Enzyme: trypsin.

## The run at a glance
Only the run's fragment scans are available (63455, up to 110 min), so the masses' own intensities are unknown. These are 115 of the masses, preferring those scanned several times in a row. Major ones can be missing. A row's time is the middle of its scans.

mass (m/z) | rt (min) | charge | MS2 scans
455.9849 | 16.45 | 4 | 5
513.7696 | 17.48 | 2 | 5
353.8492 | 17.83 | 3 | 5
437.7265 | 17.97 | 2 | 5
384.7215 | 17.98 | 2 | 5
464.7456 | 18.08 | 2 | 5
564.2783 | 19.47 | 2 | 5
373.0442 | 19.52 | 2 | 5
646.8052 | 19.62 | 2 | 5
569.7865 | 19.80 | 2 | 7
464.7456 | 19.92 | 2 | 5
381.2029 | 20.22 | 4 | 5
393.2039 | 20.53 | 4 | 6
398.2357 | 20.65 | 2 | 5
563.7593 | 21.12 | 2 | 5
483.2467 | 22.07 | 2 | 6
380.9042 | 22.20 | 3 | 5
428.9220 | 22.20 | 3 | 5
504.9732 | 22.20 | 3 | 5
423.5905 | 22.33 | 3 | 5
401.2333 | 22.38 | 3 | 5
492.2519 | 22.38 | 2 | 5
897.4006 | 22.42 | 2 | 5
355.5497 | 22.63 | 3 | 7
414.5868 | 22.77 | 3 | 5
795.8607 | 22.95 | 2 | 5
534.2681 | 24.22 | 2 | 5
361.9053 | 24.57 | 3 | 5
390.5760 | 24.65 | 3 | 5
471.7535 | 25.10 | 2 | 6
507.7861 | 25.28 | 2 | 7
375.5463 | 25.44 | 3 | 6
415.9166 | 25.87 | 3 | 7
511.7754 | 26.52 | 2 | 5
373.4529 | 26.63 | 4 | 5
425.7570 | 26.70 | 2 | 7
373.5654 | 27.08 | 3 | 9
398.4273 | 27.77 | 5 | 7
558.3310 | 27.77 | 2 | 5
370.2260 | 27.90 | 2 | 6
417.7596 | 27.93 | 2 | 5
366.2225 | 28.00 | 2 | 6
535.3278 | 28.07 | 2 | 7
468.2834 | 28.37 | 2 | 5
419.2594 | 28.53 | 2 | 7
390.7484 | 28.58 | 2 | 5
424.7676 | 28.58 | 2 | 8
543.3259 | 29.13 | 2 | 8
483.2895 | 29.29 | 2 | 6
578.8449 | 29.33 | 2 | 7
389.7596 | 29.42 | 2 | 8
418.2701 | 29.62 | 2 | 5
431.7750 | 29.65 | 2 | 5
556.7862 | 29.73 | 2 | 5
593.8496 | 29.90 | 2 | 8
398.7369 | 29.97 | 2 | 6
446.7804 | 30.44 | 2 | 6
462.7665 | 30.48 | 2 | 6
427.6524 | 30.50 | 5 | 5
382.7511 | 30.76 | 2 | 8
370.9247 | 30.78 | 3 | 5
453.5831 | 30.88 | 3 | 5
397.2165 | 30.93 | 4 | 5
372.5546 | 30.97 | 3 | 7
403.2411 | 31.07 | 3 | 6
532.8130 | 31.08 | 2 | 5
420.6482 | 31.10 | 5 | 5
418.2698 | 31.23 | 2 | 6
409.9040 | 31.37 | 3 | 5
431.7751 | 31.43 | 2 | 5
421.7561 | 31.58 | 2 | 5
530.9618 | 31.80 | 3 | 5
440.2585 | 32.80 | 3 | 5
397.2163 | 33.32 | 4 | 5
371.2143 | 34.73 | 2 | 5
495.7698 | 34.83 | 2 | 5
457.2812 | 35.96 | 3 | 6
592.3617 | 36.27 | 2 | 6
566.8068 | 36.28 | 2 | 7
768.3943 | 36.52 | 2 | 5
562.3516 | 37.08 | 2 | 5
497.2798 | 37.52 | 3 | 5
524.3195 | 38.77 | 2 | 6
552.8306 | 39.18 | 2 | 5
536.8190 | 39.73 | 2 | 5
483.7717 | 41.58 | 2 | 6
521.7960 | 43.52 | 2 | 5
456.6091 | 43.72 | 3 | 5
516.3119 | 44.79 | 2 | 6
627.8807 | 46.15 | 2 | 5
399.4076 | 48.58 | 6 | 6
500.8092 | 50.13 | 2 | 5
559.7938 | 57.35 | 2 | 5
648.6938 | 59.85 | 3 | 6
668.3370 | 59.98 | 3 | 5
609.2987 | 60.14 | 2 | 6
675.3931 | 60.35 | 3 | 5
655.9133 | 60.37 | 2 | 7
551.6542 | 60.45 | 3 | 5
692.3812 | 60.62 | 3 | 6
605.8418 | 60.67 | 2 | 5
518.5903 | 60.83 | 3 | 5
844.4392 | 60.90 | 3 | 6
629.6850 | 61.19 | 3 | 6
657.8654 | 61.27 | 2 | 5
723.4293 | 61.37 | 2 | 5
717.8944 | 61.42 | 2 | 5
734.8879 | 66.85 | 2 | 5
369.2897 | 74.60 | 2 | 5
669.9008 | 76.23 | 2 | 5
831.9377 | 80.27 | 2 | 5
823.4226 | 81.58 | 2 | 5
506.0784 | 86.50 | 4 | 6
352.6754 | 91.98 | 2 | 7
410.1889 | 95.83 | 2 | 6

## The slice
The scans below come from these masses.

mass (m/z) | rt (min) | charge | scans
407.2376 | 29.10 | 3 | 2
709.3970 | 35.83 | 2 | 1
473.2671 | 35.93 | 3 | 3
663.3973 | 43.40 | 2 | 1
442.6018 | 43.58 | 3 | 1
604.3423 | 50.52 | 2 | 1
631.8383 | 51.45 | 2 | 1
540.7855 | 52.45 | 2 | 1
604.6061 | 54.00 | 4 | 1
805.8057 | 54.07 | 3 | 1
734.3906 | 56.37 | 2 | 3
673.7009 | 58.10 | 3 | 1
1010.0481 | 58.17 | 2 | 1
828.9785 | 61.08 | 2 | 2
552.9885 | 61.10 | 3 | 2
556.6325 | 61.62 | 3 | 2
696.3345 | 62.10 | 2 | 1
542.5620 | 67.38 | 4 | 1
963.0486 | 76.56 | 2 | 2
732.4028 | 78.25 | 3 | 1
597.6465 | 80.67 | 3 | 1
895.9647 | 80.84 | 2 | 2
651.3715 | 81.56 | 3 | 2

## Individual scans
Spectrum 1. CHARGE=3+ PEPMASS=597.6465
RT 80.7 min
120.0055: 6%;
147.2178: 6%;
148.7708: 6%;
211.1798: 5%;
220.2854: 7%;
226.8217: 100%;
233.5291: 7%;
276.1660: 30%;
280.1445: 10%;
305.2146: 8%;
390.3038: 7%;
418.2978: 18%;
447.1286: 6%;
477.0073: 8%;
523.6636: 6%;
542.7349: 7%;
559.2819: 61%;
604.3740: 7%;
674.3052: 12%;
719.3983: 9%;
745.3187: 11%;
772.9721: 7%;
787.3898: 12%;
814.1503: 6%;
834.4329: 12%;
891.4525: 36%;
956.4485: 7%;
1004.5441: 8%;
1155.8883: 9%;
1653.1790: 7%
What each peak is:
y2: 276.1660
y5++: 280.1445
intact tag: 305.2146
a1: 390.3038
b1: 418.2978
y5: 559.2819
b2: 604.3740
y6: 674.3052
b3: 719.3983
y7: 787.3898
b4: 834.4329
b5: 891.4525
b6: 1004.5441
Peptide: [TMTpro]-LWDDGIIDPADTR (prob. 50%); alternatively [TMTpro]-IWDDGIIDPADTR (prob. 50%)
The I/L forms fit the peaks equally well.

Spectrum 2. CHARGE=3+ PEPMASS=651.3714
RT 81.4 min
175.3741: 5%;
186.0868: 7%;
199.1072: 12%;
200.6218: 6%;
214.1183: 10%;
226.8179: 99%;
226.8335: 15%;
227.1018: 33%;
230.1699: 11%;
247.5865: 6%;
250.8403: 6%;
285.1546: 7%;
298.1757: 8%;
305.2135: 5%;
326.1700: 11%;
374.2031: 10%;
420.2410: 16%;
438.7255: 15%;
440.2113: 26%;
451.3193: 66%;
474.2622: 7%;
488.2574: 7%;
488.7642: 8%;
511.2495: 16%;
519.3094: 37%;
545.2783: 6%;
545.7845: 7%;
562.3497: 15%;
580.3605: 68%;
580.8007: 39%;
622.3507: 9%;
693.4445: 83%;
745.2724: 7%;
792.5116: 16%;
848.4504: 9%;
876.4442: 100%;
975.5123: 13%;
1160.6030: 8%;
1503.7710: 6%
What each peak is:
internal-NA: 186.0868
internal-PE-CO: 199.1072
internal-VN: 214.1183
internal-PE: 227.1018
internal-VNA: 285.1546
intact tag: 305.2135
internal-PEV: 326.1700
b1: 420.2410
internal-PEVN: 440.2113
y1: 451.3193
internal-PEVNA: 511.2495
b2: 519.3094
y2-H2O: 562.3497
y2: 580.3605
a3: 622.3507
y3: 693.4445
y4: 792.5116
a5: 848.4504
b5: 876.4442
b6: 975.5123
Peptide: [TMTpro]-DVMPEVNAVLEK[TMTpro] (prob. 99%)

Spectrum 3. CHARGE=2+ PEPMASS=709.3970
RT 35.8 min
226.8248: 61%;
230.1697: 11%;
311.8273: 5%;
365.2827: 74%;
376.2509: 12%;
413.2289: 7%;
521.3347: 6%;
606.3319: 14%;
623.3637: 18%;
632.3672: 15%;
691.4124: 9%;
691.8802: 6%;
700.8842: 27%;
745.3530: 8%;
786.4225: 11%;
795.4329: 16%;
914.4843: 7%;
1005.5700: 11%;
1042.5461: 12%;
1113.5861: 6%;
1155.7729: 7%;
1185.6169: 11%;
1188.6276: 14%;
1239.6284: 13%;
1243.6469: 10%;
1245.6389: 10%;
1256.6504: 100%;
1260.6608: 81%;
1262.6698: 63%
What each peak is:
b1: 376.2509
y3: 413.2289
y5-NH3: 606.3319
y5: 623.3637
b3: 632.3672
p-NH3++: 700.8842
y6: 786.4225
b4: 795.4329
y7: 914.4843
b6: 1005.5700
y8: 1042.5461
Peptide: [TMTpro]-AQQYPLHTR (prob. 99%)

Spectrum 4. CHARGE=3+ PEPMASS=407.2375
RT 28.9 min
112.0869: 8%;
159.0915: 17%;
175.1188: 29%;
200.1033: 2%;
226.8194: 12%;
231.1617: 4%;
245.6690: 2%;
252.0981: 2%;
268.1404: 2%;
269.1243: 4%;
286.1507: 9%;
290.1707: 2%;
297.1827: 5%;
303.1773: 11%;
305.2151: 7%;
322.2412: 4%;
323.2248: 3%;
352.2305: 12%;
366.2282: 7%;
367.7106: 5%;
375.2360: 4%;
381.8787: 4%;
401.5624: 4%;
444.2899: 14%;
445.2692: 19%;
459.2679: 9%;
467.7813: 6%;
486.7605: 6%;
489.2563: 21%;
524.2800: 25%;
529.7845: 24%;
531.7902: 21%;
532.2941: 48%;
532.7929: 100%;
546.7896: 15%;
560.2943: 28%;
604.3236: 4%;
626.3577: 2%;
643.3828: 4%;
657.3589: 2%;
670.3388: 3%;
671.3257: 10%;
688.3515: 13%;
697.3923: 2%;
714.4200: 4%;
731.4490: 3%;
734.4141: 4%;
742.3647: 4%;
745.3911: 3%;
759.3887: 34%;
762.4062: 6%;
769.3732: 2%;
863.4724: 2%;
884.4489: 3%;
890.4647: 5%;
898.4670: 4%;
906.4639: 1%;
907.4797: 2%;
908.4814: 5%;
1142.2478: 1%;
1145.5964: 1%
What each peak is:
imm. R-NH3: 112.0869
imm. W: 159.0915
y1: 175.1188
b1++: 231.1617
y2-NH3: 286.1507
y2: 303.1773
intact tag: 305.2151
b4++: 366.2282
p-NH3+++: 401.5624
b5++: 459.2679
y3: 489.2563
y4: 560.2943
b3-NH3: 643.3828
y5-NH3: 671.3257
y5: 688.3515
b4-NH3: 714.4200
b4: 731.4490
y6-NH3: 742.3647
y6: 759.3887
Peptide: [TMTpro]-RAQAWQR (prob. 99%)

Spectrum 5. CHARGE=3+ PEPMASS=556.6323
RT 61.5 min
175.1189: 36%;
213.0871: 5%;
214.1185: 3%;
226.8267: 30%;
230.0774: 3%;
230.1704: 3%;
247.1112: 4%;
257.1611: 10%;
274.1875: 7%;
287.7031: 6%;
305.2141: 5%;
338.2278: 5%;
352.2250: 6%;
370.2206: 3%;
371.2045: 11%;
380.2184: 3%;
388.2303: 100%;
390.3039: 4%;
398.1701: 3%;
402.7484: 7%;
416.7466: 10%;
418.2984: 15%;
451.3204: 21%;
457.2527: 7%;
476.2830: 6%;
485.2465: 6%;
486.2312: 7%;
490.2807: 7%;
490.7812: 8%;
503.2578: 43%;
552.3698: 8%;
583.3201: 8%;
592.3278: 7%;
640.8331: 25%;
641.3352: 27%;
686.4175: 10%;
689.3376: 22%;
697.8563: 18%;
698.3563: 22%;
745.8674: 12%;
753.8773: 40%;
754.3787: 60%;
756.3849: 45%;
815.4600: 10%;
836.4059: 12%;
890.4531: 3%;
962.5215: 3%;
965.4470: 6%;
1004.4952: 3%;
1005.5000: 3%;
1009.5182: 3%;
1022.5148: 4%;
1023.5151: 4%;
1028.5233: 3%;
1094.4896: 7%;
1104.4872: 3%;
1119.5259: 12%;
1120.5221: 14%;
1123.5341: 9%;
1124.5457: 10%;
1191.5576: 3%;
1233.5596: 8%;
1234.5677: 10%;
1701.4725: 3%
What each peak is: none made
Peptide: no peptide assigned

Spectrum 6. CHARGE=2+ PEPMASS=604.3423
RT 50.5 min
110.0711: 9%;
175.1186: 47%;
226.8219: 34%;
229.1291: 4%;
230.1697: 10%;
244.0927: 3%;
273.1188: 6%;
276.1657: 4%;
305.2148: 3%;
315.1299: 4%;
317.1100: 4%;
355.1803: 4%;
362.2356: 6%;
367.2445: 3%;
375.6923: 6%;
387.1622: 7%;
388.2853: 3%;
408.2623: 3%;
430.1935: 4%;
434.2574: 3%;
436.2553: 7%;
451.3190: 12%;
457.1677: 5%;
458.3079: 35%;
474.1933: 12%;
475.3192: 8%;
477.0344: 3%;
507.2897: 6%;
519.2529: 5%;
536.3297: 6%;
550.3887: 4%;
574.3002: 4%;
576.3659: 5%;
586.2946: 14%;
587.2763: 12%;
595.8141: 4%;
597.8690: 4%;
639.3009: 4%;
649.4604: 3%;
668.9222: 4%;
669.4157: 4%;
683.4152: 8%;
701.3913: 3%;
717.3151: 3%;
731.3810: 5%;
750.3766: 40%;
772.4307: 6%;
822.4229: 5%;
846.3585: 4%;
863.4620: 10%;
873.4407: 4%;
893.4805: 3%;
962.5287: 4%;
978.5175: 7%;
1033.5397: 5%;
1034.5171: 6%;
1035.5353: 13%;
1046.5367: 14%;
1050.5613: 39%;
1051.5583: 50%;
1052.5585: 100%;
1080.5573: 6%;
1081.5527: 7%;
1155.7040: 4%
What each peak is:
y1: 175.1186
y2-NH3: 229.1291
intact tag: 305.2148
internal-AQD: 315.1299
a1: 408.2623
b1: 436.2553
y4: 458.3079
b2: 507.2897
y6: 701.3913
b4: 750.3766
y7: 772.4307
b5: 863.4620
b6: 962.5287
Peptide: [TMTpro]-MAQDIVAR (prob. 99%)

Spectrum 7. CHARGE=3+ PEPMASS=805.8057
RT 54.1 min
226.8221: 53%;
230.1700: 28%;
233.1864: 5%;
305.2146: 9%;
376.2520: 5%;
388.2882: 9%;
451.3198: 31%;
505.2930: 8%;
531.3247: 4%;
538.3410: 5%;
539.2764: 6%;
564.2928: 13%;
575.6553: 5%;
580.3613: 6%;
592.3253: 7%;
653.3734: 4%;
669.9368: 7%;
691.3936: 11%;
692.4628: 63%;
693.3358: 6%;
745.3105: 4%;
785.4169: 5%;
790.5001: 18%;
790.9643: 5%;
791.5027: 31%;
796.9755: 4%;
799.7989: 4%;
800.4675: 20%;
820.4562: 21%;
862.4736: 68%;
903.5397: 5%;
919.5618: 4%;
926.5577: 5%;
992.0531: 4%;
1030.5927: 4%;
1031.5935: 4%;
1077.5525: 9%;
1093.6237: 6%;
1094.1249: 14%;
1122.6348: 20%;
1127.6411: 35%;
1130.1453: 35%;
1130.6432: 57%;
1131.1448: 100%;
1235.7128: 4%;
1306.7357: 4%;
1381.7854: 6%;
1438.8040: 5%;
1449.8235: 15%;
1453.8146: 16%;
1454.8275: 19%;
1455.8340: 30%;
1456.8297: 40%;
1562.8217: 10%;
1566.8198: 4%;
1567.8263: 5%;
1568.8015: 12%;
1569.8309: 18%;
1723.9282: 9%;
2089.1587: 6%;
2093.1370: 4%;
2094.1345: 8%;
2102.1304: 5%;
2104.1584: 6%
What each peak is:
intact tag: 305.2146
y1: 451.3198
b7++: 539.2764
b3: 564.2928
y7++: 669.9368
y4: 692.4628
b4: 693.3358
y9-NH3++: 796.9755
p-H2O+++: 799.7989
b10++: 862.4736
y11++: 926.5577
b7: 1077.5525
b10: 1723.9282
Peptide: [TMTpro]-GSDELRDK[TMTpro]VN[Deamidated]GALK[TMTpro] (prob. 45%)

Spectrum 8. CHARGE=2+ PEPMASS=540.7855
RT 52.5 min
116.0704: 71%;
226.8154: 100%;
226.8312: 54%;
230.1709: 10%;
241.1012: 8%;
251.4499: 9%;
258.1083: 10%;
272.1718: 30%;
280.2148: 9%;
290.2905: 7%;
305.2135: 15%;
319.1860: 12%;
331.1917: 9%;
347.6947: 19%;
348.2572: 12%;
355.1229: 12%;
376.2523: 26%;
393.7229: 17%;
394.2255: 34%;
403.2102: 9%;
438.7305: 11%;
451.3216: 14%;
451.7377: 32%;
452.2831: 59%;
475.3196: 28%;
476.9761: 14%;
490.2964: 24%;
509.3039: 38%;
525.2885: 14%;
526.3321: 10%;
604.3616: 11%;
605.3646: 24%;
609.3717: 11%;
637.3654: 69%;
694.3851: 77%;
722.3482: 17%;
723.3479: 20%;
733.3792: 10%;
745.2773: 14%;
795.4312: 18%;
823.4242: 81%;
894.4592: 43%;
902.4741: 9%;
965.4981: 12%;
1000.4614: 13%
What each peak is:
y1: 116.0704
internal-GEA: 258.1083
intact tag: 305.2135
b1: 452.2831
b2: 509.3039
a3: 609.3717
b3: 637.3654
b4: 694.3851
a5: 795.4312
b5: 823.4242
b6: 894.4592
b7: 965.4981
Peptide: [TMTpro]-FGQGEAAP (prob. 99%)

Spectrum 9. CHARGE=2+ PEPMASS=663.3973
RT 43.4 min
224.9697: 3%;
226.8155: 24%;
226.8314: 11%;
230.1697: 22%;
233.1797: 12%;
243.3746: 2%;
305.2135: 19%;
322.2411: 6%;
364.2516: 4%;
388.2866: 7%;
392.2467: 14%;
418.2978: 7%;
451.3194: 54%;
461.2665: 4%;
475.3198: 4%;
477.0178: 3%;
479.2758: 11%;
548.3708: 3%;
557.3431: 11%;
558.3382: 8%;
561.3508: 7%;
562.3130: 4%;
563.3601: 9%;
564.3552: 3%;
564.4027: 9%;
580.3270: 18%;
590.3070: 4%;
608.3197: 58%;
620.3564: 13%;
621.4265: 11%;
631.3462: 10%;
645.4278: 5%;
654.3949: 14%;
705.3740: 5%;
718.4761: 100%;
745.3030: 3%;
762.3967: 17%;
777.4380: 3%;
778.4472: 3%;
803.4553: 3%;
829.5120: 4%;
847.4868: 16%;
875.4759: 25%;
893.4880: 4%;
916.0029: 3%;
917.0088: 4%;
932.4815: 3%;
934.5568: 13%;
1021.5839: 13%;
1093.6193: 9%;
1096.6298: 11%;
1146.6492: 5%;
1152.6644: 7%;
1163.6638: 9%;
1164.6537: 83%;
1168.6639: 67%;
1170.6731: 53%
What each peak is:
intact tag: 305.2135
a1: 364.2516
b1: 392.2467
y1: 451.3194
b2-H2O: 461.2665
b2: 479.2758
y2: 564.4027
a3: 580.3270
b3-H2O: 590.3070
b3: 608.3197
y3: 621.4265
p-H2O++: 654.3949
b4: 705.3740
y4: 718.4761
b5: 762.3967
y5-H2O: 829.5120
a6: 847.4868
b6: 875.4759
y6: 934.5568
Peptide: [TMTpro]-SSEPGIK[TMTpro] (prob. 99%)

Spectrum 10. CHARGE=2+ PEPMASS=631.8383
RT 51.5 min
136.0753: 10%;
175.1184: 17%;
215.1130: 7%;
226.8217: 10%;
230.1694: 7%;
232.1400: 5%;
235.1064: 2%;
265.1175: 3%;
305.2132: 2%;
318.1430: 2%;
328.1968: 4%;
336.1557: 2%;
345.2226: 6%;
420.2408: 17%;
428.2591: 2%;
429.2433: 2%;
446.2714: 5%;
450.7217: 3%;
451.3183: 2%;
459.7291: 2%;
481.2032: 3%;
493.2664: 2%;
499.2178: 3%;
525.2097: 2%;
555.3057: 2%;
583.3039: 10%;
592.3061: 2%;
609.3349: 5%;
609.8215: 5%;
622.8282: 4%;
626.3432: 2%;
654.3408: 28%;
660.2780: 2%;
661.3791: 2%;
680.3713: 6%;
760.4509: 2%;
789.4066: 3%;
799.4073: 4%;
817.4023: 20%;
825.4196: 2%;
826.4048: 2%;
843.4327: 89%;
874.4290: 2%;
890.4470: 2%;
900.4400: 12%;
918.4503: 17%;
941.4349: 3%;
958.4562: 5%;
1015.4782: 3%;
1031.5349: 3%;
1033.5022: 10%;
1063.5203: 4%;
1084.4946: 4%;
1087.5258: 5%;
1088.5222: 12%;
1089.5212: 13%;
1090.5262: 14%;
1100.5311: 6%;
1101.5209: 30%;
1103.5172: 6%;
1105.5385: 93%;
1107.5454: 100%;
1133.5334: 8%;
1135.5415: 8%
What each peak is:
imm. Y: 136.0753
y1: 175.1184
y2-NH3: 215.1130
y2: 232.1400
internal-YA: 235.1064
internal-YT: 265.1175
intact tag: 305.2132
internal-AYT-H2O: 318.1430
y3-NH3: 328.1968
internal-AYT: 336.1557
y3: 345.2226
b1: 420.2408
y4-H2O: 428.2591
y4-NH3: 429.2433
y4: 446.2714
internal-YAYT: 499.2178
a2: 555.3057
b2: 583.3039
y5-NH3: 592.3061
y5: 609.3349
p-H2O++: 622.8282
a3: 626.3432
b3: 654.3408
y6: 680.3713
a4: 789.4066
b4: 817.4023
y7-H2O: 825.4196
y7-NH3: 826.4048
y7: 843.4327
b5-H2O: 900.4400
b5: 918.4503
b6: 1031.5349
Peptide: [TMTpro]-DYAYTIGR (prob. 99%)

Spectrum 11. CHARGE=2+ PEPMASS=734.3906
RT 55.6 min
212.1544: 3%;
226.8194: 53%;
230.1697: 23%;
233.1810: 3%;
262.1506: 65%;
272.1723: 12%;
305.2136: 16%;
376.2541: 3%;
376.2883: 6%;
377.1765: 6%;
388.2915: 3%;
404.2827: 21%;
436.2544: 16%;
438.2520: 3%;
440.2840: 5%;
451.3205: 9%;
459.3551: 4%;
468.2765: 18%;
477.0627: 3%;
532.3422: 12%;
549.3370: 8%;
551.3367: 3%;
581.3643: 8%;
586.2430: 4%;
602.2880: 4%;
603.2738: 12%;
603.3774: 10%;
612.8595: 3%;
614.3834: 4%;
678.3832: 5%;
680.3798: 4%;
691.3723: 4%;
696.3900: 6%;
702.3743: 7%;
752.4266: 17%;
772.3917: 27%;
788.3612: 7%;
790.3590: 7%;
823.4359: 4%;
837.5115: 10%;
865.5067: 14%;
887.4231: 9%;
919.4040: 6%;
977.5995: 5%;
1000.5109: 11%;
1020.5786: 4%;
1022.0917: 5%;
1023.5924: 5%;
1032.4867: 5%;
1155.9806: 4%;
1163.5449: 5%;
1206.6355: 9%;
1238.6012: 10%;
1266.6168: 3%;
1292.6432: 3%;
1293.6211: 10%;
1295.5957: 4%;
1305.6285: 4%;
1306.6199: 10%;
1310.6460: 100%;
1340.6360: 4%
What each peak is:
y2: 262.1506
intact tag: 305.2136
y3: 377.1765
a1: 440.2840
b1: 468.2765
b2: 581.3643
y5-NH3: 586.2430
y5: 603.2738
b3-NH3: 678.3832
b4: 752.4266
a5: 837.5115
b5: 865.5067
y8: 887.4231
y9: 1000.5109
b8: 1206.6355
Peptide: [TMTpro]-YLNGIPEDSR (prob. 99%)

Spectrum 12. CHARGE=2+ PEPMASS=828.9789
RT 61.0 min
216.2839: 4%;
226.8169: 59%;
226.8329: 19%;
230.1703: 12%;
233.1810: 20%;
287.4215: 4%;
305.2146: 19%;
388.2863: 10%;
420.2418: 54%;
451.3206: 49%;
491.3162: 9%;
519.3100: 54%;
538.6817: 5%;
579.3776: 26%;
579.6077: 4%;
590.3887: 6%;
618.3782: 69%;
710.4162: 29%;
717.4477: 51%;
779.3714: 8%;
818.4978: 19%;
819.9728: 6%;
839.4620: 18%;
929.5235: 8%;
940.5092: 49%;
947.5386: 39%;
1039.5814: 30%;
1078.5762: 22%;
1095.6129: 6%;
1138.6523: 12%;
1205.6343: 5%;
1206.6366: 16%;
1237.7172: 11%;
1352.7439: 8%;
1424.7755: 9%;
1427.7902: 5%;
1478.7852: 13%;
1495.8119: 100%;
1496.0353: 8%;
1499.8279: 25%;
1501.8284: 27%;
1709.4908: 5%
What each peak is:
intact tag: 305.2146
b1: 420.2418
y1: 451.3206
a2: 491.3162
b2: 519.3100
y2: 579.3776
a3: 590.3887
b3: 618.3782
y3: 710.4162
b4: 717.4477
b5: 818.4978
p-H2O++: 819.9728
y4: 839.4620
b6-H2O: 929.5235
y5: 940.5092
b6: 947.5386
y6: 1039.5814
b7: 1078.5762
y7: 1138.6523
b8: 1206.6366
y8: 1237.7172
Peptide: [TMTpro]-DVVVTEMQK[TMTpro] (prob. 99%)

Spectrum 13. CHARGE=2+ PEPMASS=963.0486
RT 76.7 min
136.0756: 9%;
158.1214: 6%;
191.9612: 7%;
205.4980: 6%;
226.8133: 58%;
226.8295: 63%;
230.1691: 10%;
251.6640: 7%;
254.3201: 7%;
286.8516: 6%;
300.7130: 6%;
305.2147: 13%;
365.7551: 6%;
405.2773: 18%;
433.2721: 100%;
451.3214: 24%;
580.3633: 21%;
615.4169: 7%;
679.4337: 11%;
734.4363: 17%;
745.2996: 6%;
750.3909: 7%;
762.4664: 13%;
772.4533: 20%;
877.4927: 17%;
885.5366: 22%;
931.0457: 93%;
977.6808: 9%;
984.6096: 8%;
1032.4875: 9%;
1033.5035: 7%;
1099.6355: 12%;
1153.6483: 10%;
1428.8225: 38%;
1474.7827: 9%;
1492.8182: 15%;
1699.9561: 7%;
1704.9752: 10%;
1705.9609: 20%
What each peak is:
intact tag: 305.2147
a1: 405.2773
b1: 433.2721
y1: 451.3214
y2: 580.3633
a3: 615.4169
y3: 679.4337
y4-CH4SO: 762.4664
b4: 772.4533
y5-CH4SO: 877.4927
b5: 885.5366
p-CH4SO++: 931.0457
b6: 984.6096
b7: 1099.6355
y7: 1153.6483
y10-CH4SO: 1428.8225
b10: 1474.7827
y10: 1492.8182
Peptide: [TMTpro]-QPLELVDM[Oxidation]VEK[TMTpro] (prob. 99%)

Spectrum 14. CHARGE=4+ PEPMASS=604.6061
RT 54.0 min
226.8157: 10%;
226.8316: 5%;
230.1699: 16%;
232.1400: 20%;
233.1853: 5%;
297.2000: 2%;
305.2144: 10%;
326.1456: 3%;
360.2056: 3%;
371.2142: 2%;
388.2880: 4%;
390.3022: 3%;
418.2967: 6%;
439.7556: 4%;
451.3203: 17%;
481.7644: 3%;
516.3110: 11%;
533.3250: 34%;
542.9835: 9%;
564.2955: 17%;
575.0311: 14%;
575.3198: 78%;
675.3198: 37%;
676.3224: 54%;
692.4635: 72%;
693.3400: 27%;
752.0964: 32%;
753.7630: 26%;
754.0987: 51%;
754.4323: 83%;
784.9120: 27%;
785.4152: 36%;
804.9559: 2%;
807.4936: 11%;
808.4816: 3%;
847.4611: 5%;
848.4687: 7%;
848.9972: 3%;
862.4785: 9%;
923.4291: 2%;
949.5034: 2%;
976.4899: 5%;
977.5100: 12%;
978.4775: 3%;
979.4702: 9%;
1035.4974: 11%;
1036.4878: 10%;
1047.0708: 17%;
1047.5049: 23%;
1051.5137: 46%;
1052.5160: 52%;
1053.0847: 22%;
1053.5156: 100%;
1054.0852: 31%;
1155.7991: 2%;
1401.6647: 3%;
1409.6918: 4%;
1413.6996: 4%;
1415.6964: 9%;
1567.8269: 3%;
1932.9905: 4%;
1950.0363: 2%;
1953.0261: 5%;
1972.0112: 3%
What each peak is:
intact tag: 305.2144
y1: 451.3203
b6++: 481.7644
b3: 564.2955
y10+++: 575.0311
b10+++: 575.3198
b4-H2O: 675.3198
y4: 692.4635
b4: 693.3400
b9++: 804.9559
y5: 807.4936
b10++: 862.4785
Peptide: [TMTpro]-GSDELRDK[TMTpro]VN[Deamidated]GALK[TMTpro] (prob. 60%)

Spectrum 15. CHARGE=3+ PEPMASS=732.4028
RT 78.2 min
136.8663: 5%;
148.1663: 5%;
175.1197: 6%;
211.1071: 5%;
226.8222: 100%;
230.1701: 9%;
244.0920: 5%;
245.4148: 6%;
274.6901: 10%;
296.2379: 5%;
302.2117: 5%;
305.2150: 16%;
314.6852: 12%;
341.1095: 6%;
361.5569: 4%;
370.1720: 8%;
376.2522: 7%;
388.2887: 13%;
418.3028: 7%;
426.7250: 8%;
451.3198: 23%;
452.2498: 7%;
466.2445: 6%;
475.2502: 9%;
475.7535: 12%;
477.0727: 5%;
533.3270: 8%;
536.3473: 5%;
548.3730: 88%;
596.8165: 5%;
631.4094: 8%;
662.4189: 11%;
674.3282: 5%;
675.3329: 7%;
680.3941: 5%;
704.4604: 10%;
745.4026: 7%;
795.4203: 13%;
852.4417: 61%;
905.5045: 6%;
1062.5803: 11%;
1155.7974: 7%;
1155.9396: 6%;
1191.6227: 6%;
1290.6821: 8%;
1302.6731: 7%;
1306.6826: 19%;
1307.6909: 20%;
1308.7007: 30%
What each peak is:
y2++: 274.6901
intact tag: 305.2150
b1: 418.3028
y1: 451.3198
b2: 533.3270
y2: 548.3730
y3: 662.4189
b3: 680.3941
b4: 795.4203
b5: 852.4417
y5: 905.5045
b7: 1062.5803
b8: 1191.6227
b9: 1290.6821
Peptide: [TMTpro]-IDFDGPLEVDQNPK[TMTpro] (prob. 99%)

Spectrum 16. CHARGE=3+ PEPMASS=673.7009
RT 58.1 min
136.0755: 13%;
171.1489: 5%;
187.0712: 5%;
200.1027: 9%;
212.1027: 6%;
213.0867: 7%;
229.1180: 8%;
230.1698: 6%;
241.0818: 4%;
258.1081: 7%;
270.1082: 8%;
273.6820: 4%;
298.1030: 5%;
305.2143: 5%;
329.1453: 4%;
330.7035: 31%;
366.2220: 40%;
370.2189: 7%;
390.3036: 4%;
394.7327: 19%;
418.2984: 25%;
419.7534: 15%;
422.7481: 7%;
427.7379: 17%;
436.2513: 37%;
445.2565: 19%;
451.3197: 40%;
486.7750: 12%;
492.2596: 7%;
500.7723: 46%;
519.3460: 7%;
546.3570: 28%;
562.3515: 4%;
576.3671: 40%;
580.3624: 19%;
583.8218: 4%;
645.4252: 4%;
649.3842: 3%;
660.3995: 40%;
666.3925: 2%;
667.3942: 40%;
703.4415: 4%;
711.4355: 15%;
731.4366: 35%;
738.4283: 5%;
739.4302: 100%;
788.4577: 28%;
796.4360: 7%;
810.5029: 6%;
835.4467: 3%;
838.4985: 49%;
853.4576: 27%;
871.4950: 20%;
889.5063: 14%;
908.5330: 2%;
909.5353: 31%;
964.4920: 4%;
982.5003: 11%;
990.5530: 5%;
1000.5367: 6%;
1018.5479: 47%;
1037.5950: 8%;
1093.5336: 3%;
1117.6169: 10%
What each peak is:
imm. Y: 136.0755
intact tag: 305.2143
internal-AQE: 329.1453
y1: 451.3197
b2: 519.3460
y2-H2O: 562.3515
b3: 576.3671
y2: 580.3624
y3-H2O: 649.3842
y3: 667.3942
a4: 711.4355
b4: 739.4302
y4: 796.4360
a5: 810.5029
y5-H2O: 835.4467
b5: 838.4985
y5: 853.4576
b6: 909.5353
y6-H2O: 964.4920
y6: 982.5003
b7: 1037.5950
y7-NH3: 1093.5336
Peptide: [TMTpro]-TLGYVAQEGESEK[TMTpro] (prob. 98%)

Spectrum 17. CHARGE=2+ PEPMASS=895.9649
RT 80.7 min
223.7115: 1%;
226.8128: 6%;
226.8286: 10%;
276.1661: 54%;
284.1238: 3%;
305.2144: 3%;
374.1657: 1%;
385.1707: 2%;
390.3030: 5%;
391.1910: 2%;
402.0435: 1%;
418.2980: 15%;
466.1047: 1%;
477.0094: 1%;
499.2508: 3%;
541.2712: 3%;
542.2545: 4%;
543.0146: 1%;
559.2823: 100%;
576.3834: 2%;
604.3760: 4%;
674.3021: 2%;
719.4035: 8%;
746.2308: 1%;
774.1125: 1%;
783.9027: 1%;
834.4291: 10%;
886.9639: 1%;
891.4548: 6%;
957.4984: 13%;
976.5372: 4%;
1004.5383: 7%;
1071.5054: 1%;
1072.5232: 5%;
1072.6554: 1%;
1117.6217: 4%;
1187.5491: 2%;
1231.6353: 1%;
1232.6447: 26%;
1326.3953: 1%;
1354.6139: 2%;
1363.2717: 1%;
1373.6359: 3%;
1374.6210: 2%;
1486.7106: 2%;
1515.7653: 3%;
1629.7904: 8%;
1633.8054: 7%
What each peak is:
y2: 276.1661
internal-DPA: 284.1238
intact tag: 305.2144
y3-NH3: 374.1657
internal-PADT: 385.1707
a1: 390.3030
y3: 391.1910
b1: 418.2980
y5-H2O: 541.2712
y5-NH3: 542.2545
y5: 559.2823
a2: 576.3834
b2: 604.3760
y6: 674.3021
b3: 719.4035
b4: 834.4291
p-H2O++: 886.9639
b5: 891.4548
y9: 957.4984
a6: 976.5372
b6: 1004.5383
y10: 1072.5232
b7: 1117.6217
y11: 1187.5491
b8: 1232.6447
y12: 1373.6359
b11: 1515.7653
Peptide: [TMTpro]-LWDDGIIDPADTR (prob. 50%); alternatively [TMTpro]-IWDDGIIDPADTR (prob. 50%)
The I/L forms fit the peaks equally well.

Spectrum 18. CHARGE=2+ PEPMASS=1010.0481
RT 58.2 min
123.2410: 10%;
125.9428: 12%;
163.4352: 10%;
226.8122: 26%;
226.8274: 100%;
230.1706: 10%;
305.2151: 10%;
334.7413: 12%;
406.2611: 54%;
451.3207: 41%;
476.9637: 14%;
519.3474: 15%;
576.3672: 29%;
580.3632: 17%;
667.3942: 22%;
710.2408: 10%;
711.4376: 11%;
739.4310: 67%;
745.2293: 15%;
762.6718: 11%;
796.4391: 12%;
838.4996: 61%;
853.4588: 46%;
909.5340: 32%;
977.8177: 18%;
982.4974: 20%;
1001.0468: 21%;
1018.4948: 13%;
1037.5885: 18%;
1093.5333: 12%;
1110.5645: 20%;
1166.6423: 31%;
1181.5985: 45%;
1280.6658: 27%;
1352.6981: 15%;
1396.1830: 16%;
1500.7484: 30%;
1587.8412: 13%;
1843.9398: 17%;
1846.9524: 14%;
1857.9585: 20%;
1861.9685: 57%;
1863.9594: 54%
Same neutral mass as scan 16, at another charge and at about the same time. Recurring here: scan 16's b6, b7, y1, y2, y3, y4, y5 and y6.
What each peak is:
intact tag: 305.2151
b1: 406.2611
y1: 451.3207
b2: 519.3474
b3: 576.3672
y2: 580.3632
y3: 667.3942
a4: 711.4376
b4: 739.4310
y4: 796.4391
b5: 838.4996
y5: 853.4588
b6: 909.5340
y6: 982.4974
p-H2O++: 1001.0468
b7: 1037.5885
y7-NH3: 1093.5333
y7: 1110.5645
b8: 1166.6423
y8: 1181.5985
y9: 1280.6658
b10: 1352.6981
y11: 1500.7484
Peptide: [TMTpro]-TLGYVAQEGESEK[TMTpro] (prob. 99%)

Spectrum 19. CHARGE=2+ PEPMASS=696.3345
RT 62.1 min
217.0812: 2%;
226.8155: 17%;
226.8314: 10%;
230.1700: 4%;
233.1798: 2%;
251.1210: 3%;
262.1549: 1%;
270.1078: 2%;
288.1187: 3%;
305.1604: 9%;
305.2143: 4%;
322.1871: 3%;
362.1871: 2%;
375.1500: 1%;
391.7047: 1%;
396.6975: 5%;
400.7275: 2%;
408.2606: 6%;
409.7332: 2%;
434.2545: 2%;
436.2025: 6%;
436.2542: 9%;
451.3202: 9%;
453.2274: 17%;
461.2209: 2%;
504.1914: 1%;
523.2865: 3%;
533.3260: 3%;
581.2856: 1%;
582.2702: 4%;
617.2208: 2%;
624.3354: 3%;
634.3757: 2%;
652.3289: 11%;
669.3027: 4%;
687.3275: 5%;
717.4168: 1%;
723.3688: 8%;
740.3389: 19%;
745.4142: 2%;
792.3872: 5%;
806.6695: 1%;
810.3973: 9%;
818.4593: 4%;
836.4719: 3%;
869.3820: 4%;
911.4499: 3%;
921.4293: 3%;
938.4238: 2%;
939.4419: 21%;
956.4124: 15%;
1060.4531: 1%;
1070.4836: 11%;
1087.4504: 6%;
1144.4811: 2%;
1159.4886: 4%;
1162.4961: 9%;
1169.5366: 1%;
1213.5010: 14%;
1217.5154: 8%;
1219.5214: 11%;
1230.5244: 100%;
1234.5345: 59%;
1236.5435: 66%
What each peak is:
internal-SEA-H2O: 270.1078
internal-SEA: 288.1187
y2-NH3: 305.1604
intact tag: 305.2143
y2: 322.1871
internal-SEAS: 375.1500
a1: 408.2606
y3-NH3: 436.2025
b1: 436.2542
y3: 453.2274
b2: 523.2865
y4: 582.2702
a3: 624.3354
b3: 652.3289
y5: 669.3027
p-H2O++: 687.3275
b4: 723.3688
y6: 740.3389
b5-H2O: 792.3872
b5: 810.3973
y7: 869.3820
a6: 911.4499
b6-H2O: 921.4293
b6: 939.4419
y8: 956.4124
b7: 1070.4836
Peptide: [TMTpro]-MSEASEMFR (prob. 99%)

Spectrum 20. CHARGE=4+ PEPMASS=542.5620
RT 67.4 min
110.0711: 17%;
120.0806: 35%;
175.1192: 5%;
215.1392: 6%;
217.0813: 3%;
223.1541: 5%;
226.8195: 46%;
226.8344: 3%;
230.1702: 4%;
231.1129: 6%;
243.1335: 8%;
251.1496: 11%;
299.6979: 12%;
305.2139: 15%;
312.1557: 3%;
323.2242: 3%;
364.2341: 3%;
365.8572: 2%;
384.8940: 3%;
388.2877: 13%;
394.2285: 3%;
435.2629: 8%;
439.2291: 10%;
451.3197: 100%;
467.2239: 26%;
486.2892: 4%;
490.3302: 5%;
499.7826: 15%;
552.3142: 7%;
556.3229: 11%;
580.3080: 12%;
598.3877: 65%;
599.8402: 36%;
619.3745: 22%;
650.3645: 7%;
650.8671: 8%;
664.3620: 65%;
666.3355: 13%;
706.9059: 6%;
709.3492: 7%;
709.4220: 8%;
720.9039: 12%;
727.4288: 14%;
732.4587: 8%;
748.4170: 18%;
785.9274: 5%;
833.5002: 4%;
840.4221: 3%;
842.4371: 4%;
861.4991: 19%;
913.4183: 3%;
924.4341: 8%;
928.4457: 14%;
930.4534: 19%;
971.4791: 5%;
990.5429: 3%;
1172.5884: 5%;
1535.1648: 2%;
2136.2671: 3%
What each peak is:
imm. H: 110.0711
imm. F: 120.0806
internal-TL: 215.1392
b2: 217.0813
internal-LH-CO: 223.1541
internal-LE: 243.1335
internal-LH: 251.1496
y2++: 299.6979
intact tag: 305.2139
b3-H2O: 312.1557
internal-LHL: 364.2341
a4: 439.2291
y1: 451.3197
b4: 467.2239
internal-GK[TMTpro]: 490.3302
a5: 552.3142
b5: 580.3080
y2: 598.3877
b8++: 599.8402
internal-EGK[TMTpro]: 619.3745
b9++: 664.3620
b6: 709.3492
y3-H2O: 709.4220
b10++: 720.9039
y3: 727.4288
internal-LEGK[TMTpro]: 732.4587
internal-EGK[TMTpro]E: 748.4170
Peptide: DTLHLEGK[TMTpro]ELEFK[TMTpro] (prob. 99%)

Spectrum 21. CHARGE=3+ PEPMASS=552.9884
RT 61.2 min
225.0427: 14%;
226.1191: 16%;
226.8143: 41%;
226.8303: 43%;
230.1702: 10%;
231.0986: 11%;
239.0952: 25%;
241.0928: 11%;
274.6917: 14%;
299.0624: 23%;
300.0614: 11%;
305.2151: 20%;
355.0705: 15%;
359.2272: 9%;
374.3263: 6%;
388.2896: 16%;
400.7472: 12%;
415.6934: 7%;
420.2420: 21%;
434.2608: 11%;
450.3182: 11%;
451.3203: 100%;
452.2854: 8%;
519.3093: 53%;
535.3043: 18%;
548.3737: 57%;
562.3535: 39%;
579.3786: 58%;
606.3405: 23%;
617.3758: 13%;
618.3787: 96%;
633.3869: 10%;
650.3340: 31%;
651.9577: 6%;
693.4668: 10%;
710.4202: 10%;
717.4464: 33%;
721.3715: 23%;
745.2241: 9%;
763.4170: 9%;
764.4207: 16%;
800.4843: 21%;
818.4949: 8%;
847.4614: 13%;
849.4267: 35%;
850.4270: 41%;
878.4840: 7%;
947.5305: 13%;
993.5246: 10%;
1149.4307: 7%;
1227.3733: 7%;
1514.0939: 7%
Same neutral mass as scan 12, at another charge and at about the same time. Shared peaks include that scan's b2, b3, b4, b5, b6, y1, y2 and y3.
What each peak is:
intact tag: 305.2151
b1: 420.2420
y1: 451.3203
b2: 519.3093
y2-NH3: 562.3535
y2: 579.3786
b3: 618.3787
y3: 710.4202
b4: 717.4464
b5-H2O: 800.4843
b5: 818.4949
b6: 947.5305
Peptide: [TMTpro]-DVVVTEMQK[TMTpro] (prob. 99%)

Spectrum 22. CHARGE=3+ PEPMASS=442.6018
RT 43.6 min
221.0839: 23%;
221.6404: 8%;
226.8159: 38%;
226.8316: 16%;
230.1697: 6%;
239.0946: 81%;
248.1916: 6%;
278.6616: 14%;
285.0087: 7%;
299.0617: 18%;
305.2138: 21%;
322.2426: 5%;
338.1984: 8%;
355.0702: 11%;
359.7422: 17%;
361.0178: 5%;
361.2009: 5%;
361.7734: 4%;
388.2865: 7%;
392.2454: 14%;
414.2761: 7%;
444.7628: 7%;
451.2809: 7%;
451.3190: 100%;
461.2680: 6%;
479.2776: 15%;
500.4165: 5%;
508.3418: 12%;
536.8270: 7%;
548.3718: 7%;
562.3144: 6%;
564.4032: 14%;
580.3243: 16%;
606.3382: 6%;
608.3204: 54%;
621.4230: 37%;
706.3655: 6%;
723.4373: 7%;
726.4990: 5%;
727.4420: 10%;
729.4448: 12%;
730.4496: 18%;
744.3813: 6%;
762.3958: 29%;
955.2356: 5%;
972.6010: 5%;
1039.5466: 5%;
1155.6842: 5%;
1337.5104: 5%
The same neutral mass as scan 9, in a different charge state and at about the same time. Recurring here: that scan's b1, b2, b3, b5, y1, y2 and y3.
What each peak is:
intact tag: 305.2138
y4++: 359.7422
b1: 392.2454
a2: 451.2809
y1: 451.3190
b2-H2O: 461.2680
b2: 479.2776
y2: 564.4032
a3: 580.3243
b3: 608.3204
y3: 621.4230
b5-H2O: 744.3813
b5: 762.3958
Peptide: [TMTpro]-SSEPGIK[TMTpro] (prob. 99%)

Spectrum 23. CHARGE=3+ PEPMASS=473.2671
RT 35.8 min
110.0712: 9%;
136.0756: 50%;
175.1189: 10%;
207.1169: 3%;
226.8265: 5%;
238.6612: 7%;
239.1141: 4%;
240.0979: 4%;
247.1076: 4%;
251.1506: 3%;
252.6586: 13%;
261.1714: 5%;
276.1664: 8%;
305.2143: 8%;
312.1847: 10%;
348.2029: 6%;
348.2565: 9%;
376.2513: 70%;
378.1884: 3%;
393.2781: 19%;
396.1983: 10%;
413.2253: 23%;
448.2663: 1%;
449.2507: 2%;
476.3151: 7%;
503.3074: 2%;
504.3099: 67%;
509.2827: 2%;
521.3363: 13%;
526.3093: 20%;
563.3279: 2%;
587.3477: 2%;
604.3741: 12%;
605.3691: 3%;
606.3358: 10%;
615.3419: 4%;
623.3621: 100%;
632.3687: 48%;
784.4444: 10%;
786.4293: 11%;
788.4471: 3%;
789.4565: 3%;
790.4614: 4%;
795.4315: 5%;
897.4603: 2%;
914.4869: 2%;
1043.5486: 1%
Same neutral mass as scan 3, at another charge and at about the same time. The peaks in common include scan 3's b1, b3, b4, y3, y5, y6 and y7.
What each peak is:
imm. H: 110.0712
imm. Y: 136.0756
y1: 175.1189
y3++: 207.1169
internal-HT: 239.1141
internal-LH: 251.1506
y2: 276.1664
intact tag: 305.2143
y5++: 312.1847
internal-PLH: 348.2029
a1: 348.2565
b1: 376.2513
y3-NH3: 396.1983
y3: 413.2253
internal-PLHT: 449.2507
a2: 476.3151
b2: 504.3099
y4-NH3: 509.2827
y4: 526.3093
a3: 604.3741
y5-NH3: 606.3358
b3-NH3: 615.3419
y5: 623.3621
b3: 632.3687
y6: 786.4293
b4: 795.4315
y7-NH3: 897.4603
y7: 914.4869
Peptide: [TMTpro]-AQQYPLHTR (prob. 99%)

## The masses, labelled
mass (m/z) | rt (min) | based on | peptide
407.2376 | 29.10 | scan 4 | [TMTpro]-RAQAWQR
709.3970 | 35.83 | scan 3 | [TMTpro]-AQQYPLHTR
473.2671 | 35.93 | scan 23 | [TMTpro]-AQQYPLHTR
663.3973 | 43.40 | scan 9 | [TMTpro]-SSEPGIK[TMTpro]
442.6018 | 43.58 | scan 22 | [TMTpro]-SSEPGIK[TMTpro]
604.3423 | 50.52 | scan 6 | [TMTpro]-MAQDIVAR
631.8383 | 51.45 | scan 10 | [TMTpro]-DYAYTIGR
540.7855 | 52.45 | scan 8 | [TMTpro]-FGQGEAAP
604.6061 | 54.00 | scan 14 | [TMTpro]-GSDELRDK[TMTpro]VN[Deamidated]GALK[TMTpro] (uncertain)
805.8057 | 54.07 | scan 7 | [TMTpro]-GSDELRDK[TMTpro]VN[Deamidated]GALK[TMTpro] (only a guess)
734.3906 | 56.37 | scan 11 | [TMTpro]-YLNGIPEDSR
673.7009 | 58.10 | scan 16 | [TMTpro]-TLGYVAQEGESEK[TMTpro]
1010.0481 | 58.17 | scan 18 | [TMTpro]-TLGYVAQEGESEK[TMTpro]
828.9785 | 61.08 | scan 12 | [TMTpro]-DVVVTEMQK[TMTpro]
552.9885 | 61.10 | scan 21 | [TMTpro]-DVVVTEMQK[TMTpro]
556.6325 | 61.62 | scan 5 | unknown
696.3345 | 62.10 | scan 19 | [TMTpro]-MSEASEMFR
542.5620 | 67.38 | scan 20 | DTLHLEGK[TMTpro]ELEFK[TMTpro]
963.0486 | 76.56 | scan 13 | [TMTpro]-QPLELVDM[Oxidation]VEK[TMTpro]
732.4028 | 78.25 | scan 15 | [TMTpro]-IDFDGPLEVDQNPK[TMTpro]
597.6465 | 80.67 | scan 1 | [TMTpro]-LWDDGIIDPADTR (I or L uncertain)
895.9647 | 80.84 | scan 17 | [TMTpro]-LWDDGIIDPADTR (I or L uncertain)
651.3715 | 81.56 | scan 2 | [TMTpro]-DVMPEVNAVLEK[TMTpro]